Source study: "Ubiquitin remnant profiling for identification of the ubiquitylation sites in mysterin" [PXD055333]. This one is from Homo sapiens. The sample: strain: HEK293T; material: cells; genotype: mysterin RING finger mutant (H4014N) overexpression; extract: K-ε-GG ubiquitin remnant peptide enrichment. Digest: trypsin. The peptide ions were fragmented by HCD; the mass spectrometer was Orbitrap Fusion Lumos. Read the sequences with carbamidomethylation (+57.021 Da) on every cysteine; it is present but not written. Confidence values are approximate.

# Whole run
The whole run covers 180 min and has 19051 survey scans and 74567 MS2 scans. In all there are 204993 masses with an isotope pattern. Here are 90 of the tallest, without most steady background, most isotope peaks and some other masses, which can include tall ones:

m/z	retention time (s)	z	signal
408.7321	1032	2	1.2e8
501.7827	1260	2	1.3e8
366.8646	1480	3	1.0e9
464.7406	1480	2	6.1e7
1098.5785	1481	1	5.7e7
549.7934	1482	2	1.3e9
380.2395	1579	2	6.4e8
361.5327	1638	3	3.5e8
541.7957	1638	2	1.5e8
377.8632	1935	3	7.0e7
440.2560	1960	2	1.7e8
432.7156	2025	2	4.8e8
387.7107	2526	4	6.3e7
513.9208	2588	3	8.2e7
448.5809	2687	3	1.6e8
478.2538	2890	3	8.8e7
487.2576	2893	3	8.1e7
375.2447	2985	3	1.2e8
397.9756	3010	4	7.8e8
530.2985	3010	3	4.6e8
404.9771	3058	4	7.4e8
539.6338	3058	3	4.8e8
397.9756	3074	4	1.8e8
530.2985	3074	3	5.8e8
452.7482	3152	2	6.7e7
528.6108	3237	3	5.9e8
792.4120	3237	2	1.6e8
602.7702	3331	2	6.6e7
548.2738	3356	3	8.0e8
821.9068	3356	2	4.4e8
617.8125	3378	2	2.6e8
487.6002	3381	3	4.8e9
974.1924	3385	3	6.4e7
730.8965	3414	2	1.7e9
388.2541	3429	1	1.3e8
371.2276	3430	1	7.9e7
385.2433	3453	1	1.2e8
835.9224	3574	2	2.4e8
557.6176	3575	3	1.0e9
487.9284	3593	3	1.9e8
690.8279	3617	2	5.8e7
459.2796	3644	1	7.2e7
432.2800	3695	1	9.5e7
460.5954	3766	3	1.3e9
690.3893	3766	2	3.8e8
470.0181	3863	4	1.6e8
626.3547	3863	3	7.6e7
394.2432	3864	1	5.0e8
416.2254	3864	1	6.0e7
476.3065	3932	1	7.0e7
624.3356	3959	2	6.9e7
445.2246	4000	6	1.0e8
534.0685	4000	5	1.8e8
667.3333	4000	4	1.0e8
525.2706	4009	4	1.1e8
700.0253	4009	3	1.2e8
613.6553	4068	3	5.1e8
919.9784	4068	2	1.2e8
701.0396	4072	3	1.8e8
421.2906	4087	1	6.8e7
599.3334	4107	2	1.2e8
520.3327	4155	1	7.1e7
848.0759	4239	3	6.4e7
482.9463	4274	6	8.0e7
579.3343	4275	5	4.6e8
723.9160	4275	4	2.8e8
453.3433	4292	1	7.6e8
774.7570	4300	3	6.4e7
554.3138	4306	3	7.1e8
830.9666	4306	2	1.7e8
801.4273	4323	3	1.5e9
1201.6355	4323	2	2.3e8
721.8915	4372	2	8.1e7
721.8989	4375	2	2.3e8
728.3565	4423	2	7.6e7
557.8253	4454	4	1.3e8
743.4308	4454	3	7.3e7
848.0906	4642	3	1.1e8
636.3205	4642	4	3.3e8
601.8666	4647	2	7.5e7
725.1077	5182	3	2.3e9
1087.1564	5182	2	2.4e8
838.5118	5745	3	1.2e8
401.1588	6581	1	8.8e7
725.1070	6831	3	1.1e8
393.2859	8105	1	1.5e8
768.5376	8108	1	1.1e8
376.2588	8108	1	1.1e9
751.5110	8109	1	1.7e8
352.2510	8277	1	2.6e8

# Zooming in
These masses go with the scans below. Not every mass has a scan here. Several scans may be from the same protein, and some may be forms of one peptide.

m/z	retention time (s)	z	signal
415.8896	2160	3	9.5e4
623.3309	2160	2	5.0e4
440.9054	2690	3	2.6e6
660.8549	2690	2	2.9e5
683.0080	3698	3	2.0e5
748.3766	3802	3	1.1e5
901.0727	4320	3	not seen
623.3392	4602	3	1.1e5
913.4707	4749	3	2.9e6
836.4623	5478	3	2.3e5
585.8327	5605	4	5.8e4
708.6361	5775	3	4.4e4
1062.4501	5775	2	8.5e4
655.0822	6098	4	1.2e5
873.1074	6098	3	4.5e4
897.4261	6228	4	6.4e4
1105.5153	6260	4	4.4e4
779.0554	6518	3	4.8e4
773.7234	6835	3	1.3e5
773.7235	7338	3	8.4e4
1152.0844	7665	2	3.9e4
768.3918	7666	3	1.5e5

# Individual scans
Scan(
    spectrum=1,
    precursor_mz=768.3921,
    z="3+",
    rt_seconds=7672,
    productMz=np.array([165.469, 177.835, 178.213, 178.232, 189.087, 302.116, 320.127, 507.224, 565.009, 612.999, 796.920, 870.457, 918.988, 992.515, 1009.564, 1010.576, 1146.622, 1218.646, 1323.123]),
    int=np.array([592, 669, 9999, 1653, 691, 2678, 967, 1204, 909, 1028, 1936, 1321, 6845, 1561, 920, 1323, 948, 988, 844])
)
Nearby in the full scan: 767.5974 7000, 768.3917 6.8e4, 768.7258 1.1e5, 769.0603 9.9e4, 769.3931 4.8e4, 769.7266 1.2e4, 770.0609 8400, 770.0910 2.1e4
Call: TSMFPFFDIAHYLVSVMAVK
Estimated probability: 90%
Source protein: Trimeric intracellular cation channel type B (TMEM38B, Q9NVV0)
Annotation: 918.988 -> y16++; 302.116 -> b3-H2O+; 796.920 -> y14++; 992.515 -> y17++; 870.457 -> y15++; 507.224 -> internal PFFD; 320.127 -> b3+; 1146.622 -> y10+; 1009.564 -> y9+; 189.087 -> b2+

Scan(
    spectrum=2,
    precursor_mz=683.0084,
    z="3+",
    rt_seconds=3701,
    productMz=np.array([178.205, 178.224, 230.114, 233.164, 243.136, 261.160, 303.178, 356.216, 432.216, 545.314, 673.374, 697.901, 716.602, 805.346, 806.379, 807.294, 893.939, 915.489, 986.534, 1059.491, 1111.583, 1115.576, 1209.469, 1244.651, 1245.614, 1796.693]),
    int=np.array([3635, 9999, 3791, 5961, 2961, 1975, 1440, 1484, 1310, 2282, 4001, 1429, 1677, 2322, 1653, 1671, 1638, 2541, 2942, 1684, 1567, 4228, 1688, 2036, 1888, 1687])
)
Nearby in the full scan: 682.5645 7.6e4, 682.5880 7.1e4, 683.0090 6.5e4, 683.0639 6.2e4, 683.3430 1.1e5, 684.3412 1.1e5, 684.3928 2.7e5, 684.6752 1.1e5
Call: FLEEGNLEEAEIQK(gg)QR
Estimated probability: 90%
Source protein: Oxysterol-binding protein-related protein 3 (OSBPL3, Q9H4L5)
Annotation: 233.164 -> a2+; 1115.576 -> y8+; 673.374 -> y4+; 986.534 -> y7+; 915.489 -> y6+; 545.314 -> y3+; 261.160 -> b2+; 893.939 -> y14++; 303.178 -> y2+

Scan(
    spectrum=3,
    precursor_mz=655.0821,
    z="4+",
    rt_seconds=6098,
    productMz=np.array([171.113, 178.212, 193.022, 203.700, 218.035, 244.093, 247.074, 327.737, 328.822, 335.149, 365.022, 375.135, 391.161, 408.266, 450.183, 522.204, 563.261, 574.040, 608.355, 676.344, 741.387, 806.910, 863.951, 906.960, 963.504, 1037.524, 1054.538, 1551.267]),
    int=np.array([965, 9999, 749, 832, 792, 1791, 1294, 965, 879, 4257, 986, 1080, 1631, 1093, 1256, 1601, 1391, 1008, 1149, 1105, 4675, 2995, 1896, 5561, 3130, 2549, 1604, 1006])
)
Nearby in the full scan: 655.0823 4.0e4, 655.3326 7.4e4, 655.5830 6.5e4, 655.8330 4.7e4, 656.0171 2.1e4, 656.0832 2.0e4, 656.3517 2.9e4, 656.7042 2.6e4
Call: GIMDQFISLMGQK(gg)GHALLIDCR
Estimated probability: 90%
Source protein: Galactokinase (GALK1, P51570)
Annotation: 906.960 -> y15++; 741.387 -> y12++; 335.149 -> y2+; 963.504 -> y16++; 806.910 -> y13++; 1037.524 -> y9-NH3+; 244.093 -> internal DQ; 391.161 -> internal DQF; 1054.538 -> y9+; 522.204 -> internal MDQF; 563.261 -> y4+; 247.074 -> internal MD; 450.183 -> y3+; 676.344 -> y5+; 375.135 -> internal MDQ; 171.113 -> b2+

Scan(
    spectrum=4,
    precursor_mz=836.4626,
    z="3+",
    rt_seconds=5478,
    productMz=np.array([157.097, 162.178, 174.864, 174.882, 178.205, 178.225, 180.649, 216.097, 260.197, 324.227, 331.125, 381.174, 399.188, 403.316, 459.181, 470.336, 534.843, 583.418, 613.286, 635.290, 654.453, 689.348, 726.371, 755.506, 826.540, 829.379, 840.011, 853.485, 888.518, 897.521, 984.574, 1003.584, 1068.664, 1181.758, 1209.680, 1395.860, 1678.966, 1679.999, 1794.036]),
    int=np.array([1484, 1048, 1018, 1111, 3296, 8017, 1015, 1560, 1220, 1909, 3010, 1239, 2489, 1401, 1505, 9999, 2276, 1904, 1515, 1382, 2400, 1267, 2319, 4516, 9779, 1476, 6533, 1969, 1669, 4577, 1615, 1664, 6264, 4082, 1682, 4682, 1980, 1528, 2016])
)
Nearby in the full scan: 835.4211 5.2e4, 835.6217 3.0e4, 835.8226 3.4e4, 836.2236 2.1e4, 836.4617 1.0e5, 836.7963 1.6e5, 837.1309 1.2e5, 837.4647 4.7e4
Call: GVTNDQVDPSVDVLK(gg)ATALPLLK
Estimated probability: 99%
Source protein: RNA 3'-terminal phosphate cyclase-like protein (RCL1, Q9Y2P8)
Annotation: 470.336 -> y4+; 826.540 -> y8+; 840.011 -> y15++; 1068.664 -> y9+; 1395.860 -> y12+; 897.521 -> y16++; 755.506 -> y7+; 1181.758 -> y10+; 331.125 -> internal TND; 399.188 -> internal VDPS; 654.453 -> y6+; 534.843 -> y9++; 1794.036 -> y16+; 324.227 -> internal LPL; 583.418 -> y5+; 888.518 -> y16-H2O++; 216.097 -> internal TN; 459.181 -> internal TNDQ; 157.097 -> b2+; 829.379 -> b8+; 260.197 -> y2+

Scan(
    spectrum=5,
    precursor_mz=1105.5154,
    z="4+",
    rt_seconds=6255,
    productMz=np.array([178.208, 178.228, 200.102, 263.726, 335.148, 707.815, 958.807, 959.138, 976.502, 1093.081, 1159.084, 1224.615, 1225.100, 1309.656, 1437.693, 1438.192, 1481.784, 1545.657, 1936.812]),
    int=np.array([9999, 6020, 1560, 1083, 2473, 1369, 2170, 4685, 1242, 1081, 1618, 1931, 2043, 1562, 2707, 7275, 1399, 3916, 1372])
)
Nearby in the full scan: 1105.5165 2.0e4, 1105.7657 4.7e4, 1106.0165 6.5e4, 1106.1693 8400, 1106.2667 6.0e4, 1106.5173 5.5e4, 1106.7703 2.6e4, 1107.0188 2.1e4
Call: AQVCQQAEHSFAGMPCGIMDQFISLMGQK(gg)GHALLIDCR
Estimated probability: 60%
Source protein: Galactokinase (GALK1, P51570), if the peptide is right
Annotation: 1438.192 -> y24++ 13C; 959.138 -> y24+++ 13C; 1545.657 -> b14+; 1437.693 -> y24++; 335.148 -> y2+; 958.807 -> y24+++; 200.102 -> b2+; 1481.784 -> y12+; 707.815 -> b13++

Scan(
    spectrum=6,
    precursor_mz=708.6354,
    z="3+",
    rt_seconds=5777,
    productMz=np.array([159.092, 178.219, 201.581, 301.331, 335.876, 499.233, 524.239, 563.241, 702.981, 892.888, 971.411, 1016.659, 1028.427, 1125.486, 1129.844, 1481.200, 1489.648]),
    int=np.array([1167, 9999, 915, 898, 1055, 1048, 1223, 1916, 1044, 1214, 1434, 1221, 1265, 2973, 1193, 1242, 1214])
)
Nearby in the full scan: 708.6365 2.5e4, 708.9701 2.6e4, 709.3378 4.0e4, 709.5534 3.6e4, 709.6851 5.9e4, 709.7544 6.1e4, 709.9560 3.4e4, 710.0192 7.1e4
Call: YGWFWVCPGGGDICMYR
Estimated probability: 60%
Source protein: Zinc finger CCCH domain-containing protein 15 (ZC3H15, Q8WU90), if the peptide is right
Annotation: 1125.486 -> y10+; 563.241 -> y10++; 971.411 -> y8+; 1028.427 -> y9+; 159.092 -> imm W

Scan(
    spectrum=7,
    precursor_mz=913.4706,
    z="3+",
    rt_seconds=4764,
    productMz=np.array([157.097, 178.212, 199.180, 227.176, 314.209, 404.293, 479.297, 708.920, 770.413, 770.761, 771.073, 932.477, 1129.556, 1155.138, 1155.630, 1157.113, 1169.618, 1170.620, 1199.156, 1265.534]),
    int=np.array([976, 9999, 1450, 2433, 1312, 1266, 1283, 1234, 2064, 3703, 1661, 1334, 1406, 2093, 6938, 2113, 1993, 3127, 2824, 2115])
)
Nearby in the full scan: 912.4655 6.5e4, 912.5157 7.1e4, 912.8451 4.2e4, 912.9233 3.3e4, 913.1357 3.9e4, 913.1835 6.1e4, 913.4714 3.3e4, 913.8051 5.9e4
Call: not identified

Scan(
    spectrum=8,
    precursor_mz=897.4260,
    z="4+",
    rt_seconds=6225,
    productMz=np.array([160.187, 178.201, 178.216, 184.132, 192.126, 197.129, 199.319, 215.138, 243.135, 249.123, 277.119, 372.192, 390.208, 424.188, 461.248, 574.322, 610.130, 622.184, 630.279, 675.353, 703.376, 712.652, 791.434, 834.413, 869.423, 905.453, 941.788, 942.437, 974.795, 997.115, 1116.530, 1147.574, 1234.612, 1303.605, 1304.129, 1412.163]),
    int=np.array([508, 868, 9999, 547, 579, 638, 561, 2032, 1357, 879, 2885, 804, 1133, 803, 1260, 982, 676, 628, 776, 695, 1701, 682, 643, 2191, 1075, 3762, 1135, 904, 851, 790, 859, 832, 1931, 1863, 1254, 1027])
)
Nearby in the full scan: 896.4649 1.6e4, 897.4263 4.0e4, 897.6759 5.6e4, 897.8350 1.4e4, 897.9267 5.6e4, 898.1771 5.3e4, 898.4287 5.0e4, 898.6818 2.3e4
Call: ELFEFVTDPSITHENMDAYLSK(gg)AMEIASQR
Estimated probability: 90%
Source protein: Serine/threonine-protein kinase RIO1 (RIOK1, Q9BRS2)
Annotation: 905.453 -> y8+; 277.119 -> internal FE; 834.413 -> y7+; 215.138 -> a2+; 1234.612 -> y10+; 1303.605 -> y22++; 703.376 -> y6+; 243.135 -> b2+; 461.248 -> y4+; 390.208 -> b3+; 869.423 -> y22+++; 574.322 -> y5+; 249.123 -> internal FE-CO; 1147.574 -> y9+; 372.192 -> b3-H2O+; 424.188 -> internal FEF

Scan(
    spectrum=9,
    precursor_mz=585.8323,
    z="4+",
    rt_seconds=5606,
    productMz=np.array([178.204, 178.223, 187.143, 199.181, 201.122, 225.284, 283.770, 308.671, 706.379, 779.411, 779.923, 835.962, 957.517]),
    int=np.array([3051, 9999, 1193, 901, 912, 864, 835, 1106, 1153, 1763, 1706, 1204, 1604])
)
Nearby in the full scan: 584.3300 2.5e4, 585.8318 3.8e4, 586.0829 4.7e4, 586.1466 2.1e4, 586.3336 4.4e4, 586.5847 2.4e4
Call: VTLLGSVIFTFQHTQHLAISK
Estimated probability: 60%
Source protein: Trimeric intracellular cation channel type B (TMEM38B, Q9NVV0), if the peptide is right
Annotation: 779.411 -> y13++; 957.517 -> y17++; 835.962 -> y14++; 201.122 -> b2+

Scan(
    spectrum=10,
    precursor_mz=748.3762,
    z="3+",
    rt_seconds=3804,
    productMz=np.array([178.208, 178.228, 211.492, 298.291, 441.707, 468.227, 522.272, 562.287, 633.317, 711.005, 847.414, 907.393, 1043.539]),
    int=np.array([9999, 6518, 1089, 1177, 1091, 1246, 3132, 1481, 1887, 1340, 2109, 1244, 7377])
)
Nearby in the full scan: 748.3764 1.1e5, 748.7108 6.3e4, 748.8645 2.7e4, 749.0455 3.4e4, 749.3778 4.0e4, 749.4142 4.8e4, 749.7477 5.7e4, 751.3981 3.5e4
Call: SPSN(deam)GVGSLASK(gg)PVDVASDNVK
Estimated probability: 60%
Source protein: Trimeric intracellular cation channel type B (TMEM38B, Q9NVV0), if the peptide is right
Annotation: 1043.539 -> y10+; 522.272 -> y10++; 847.414 -> y8+; 633.317 -> y6+; 562.287 -> y5+

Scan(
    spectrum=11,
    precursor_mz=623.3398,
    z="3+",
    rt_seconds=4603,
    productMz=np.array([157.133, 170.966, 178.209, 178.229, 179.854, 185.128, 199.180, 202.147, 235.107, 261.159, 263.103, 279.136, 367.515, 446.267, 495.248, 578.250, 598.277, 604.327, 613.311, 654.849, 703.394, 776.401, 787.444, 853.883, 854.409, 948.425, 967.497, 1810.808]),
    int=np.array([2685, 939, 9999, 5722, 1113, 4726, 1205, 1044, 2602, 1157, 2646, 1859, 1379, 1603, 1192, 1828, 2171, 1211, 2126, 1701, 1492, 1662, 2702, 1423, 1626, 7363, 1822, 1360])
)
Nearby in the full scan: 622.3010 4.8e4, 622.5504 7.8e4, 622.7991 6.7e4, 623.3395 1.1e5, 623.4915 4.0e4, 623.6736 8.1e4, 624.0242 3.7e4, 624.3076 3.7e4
Call: DFLLAK(gg)VINAENAAHK
Estimated probability: 90%
Source protein: Signal-induced proliferation-associated 1-like protein 1 (SIPA1L1, O43166) (or a close relative)
Annotation: 263.103 -> b2+; 235.107 -> a2+; 967.497 -> y9+; 654.849 -> y11++; 854.409 -> y8+

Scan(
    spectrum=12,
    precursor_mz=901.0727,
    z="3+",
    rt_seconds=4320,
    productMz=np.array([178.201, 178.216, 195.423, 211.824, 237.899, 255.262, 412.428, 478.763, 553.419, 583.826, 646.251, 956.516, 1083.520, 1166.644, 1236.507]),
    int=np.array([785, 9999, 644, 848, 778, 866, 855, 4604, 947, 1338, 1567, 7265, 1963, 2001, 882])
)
Call: AADCEVEQWDSDEPIPAK(gg)ELER
Estimated probability: 60%
Source protein: Glyoxylate reductase/hydroxypyruvate reductase (GRHPR, Q9UBQ7), if the peptide is right
Annotation: 956.516 -> y7+; 478.763 -> y7++; 1166.644 -> y9+; 646.251 -> b6+; 583.826 -> y9++

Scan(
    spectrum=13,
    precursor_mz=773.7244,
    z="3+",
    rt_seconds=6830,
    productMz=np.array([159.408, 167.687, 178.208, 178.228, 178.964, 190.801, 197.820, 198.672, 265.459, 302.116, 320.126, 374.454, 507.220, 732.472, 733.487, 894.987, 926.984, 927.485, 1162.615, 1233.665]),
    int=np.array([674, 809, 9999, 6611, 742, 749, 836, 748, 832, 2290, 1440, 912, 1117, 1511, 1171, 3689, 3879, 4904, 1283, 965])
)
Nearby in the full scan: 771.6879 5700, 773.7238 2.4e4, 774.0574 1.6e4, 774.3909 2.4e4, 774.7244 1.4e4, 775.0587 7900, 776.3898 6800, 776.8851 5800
Relative to scan 1, this peptide measures about 16.00 Da heavier. Shared peaks include scan 1's b3+. Moved by the same mass, divided by the ion's charge: scan 1's y10+ to 1162.615, y16++ to 926.984.
Call: TSMFPFFDIAHYLVSVM(ox)AVK
Estimated probability: 60%
Source protein: Trimeric intracellular cation channel type B (TMEM38B, Q9NVV0), if the peptide is right
Annotation: 927.485 -> y16++ 13C; 926.984 -> y16++; 894.987 -> y16-CH4SO++; 302.116 -> b3-H2O+; 320.126 -> b3+; 1162.615 -> y10+; 507.220 -> internal PFFD; 1233.665 -> y11+

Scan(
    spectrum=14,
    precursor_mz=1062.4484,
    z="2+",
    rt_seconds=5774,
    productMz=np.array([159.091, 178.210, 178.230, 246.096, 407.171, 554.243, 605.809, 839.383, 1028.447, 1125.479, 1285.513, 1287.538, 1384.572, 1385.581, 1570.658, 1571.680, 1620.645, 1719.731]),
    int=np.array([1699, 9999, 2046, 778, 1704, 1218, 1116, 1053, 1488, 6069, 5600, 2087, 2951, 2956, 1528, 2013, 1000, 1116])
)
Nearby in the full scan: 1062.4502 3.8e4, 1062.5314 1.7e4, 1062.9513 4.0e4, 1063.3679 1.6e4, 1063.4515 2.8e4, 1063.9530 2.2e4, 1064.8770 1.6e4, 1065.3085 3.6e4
Call: YGWFWVCPGGGDICMYR
Estimated probability: 90%
Source protein: Zinc finger CCCH domain-containing protein 15 (ZC3H15, Q8WU90)
Annotation: 1125.479 -> y10+; 1285.513 -> y11+; 1385.581 -> y12+ 13C; 1384.572 -> y12+; 407.171 -> b3+; 159.091 -> imm W; 1570.658 -> y13+; 554.243 -> b4+; 839.383 -> b6+

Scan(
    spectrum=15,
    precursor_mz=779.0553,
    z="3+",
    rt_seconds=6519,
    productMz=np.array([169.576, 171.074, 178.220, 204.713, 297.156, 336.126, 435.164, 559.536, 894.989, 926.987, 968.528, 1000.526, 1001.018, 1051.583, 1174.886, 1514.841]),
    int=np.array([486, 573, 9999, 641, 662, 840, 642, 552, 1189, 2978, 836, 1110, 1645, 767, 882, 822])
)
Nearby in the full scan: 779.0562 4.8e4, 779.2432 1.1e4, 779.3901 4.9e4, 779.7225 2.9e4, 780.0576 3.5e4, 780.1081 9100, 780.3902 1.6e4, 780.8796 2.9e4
Call: TSM(ox)FPFFDIAHYLVSVM(ox)AVK
Estimated probability: 60%
Source protein: Trimeric intracellular cation channel type B (TMEM38B, Q9NVV0), if the peptide is right
Annotation: 926.987 -> y16++; 894.989 -> y16-CH4SO++; 1000.526 -> y17++; 336.126 -> b3+; 968.528 -> y17-CH4SO++; 171.074 -> b2-H2O+

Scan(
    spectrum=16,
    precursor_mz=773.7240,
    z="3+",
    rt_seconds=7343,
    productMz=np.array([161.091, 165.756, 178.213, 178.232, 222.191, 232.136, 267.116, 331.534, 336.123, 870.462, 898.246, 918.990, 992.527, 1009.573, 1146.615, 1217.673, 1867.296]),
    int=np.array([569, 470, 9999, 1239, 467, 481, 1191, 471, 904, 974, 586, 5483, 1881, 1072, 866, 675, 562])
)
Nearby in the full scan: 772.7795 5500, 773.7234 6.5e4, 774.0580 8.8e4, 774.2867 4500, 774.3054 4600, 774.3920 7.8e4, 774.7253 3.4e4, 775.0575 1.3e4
Relative to scan 1, this peptide measures about 16.00 Da heavier. Shared peaks include that scan's y9+, y15++, y16++ and y17++. Moved by the same mass: that scan's b3+ to 336.123.
Call: TSM(ox)FPFFDIAHYLVSVMAVK
Estimated probability: 90%
Source protein: Trimeric intracellular cation channel type B (TMEM38B, Q9NVV0)
Annotation: 918.990 -> y16++; 992.527 -> y17++; 1009.573 -> y9+; 870.462 -> y15++; 336.123 -> b3+; 1217.673 -> y11+; 161.091 -> a2+

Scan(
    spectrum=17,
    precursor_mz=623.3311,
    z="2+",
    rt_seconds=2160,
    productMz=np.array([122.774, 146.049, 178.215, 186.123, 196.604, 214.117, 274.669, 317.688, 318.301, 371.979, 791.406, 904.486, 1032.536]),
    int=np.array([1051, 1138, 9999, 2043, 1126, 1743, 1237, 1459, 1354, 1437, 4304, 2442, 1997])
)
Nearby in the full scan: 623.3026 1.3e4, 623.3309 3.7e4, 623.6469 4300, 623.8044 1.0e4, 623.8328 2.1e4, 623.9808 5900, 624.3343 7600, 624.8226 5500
Call: NVQLSESK(gg)AR
Estimated probability: 90%
Source protein: Serine/threonine-protein kinase RIO1 (RIOK1, Q9BRS2)
Annotation: 791.406 -> y6+; 904.486 -> y7+; 186.123 -> a2+; 1032.536 -> y8+; 214.117 -> b2+

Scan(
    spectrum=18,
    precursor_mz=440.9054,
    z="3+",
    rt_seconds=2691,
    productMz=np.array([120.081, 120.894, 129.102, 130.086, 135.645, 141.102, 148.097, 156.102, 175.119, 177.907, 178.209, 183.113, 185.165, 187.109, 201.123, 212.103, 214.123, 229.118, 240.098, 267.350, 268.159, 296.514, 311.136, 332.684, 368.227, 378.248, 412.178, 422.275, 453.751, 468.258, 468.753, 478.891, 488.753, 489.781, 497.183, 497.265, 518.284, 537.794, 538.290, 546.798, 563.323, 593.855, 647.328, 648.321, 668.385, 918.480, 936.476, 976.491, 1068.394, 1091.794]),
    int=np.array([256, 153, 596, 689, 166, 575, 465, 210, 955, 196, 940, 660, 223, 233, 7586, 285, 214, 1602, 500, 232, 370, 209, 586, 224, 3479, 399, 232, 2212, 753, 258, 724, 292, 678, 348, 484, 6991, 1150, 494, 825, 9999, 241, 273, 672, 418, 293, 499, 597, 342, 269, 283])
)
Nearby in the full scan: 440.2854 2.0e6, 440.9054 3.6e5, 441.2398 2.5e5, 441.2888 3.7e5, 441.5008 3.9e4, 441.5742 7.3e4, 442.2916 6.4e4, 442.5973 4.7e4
Call: DLVSK(gg)EGFRR
Estimated probability: 99%
Source protein: Galactokinase (GALK1, P51570)
Annotation: 546.798 -> y8++; 201.123 -> a2+; 497.265 -> y7++; 229.118 -> b2+; 518.284 -> y4-NH3+; 175.119 -> y1+; 538.290 -> y8-NH3++; 453.751 -> y6++; 488.753 -> y7-NH3++; 647.328 -> y5-NH3+; 537.794 -> y8-H2O++; 268.159 -> y4++; 976.491 -> y7-NH3+; 120.081 -> imm F; 187.109 -> internal VS; 332.684 -> y5++

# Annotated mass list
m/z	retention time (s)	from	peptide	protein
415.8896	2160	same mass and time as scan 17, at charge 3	NVQLSESK(gg)AR	RIOK1
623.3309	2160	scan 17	NVQLSESK(gg)AR	RIOK1
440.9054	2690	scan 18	DLVSK(gg)EGFRR	GALK1
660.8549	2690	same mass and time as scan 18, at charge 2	DLVSK(gg)EGFRR	GALK1
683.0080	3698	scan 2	FLEEGNLEEAEIQK(gg)QR	OSBPL3
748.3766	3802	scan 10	SPSN(deam)GVGSLASK(gg)PVDVASDNVK (uncertain)	TMEM38B, if the peptide is right
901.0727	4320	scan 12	AADCEVEQWDSDEPIPAK(gg)ELER (uncertain)	GRHPR, if the peptide is right
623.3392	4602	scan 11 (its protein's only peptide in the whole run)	DFLLAK(gg)VINAENAAHK	SIPA1L1 (or a close relative) (rests on one peptide)
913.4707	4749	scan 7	unassigned	-
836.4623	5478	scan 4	GVTNDQVDPSVDVLK(gg)ATALPLLK	RCL1
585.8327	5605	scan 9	VTLLGSVIFTFQHTQHLAISK (uncertain)	TMEM38B, if the peptide is right
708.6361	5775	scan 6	YGWFWVCPGGGDICMYR (uncertain)	ZC3H15, if the peptide is right
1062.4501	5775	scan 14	YGWFWVCPGGGDICMYR	ZC3H15
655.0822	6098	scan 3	GIMDQFISLMGQK(gg)GHALLIDCR	GALK1
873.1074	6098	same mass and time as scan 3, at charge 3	GIMDQFISLMGQK(gg)GHALLIDCR	GALK1
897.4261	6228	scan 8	ELFEFVTDPSITHENMDAYLSK(gg)AMEIASQR	RIOK1
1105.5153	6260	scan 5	AQVCQQAEHSFAGMPCGIMDQFISLMGQK(gg)GHALLIDCR (uncertain)	GALK1, if the peptide is right
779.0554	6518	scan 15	TSM(ox)FPFFDIAHYLVSVM(ox)AVK (uncertain)	TMEM38B, if the peptide is right
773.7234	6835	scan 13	TSMFPFFDIAHYLVSVM(ox)AVK (uncertain)	TMEM38B, if the peptide is right
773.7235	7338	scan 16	TSM(ox)FPFFDIAHYLVSVMAVK	TMEM38B
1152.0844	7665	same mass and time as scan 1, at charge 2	TSMFPFFDIAHYLVSVMAVK	TMEM38B
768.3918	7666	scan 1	TSMFPFFDIAHYLVSVMAVK	TMEM38B

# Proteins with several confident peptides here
- Scans 3 and 18: 2 peptides of Galactokinase (GALK1, P51570). These scans cover residues 183-204 and 268-277 of its 392 residues. Scan 5 may belong here too.
- Scans 8 and 17: 2 peptides of Serine/threonine-protein kinase RIO1 (RIOK1, Q9BRS2). These scans cover residues 292-301 and 380-409 of its 568 residues.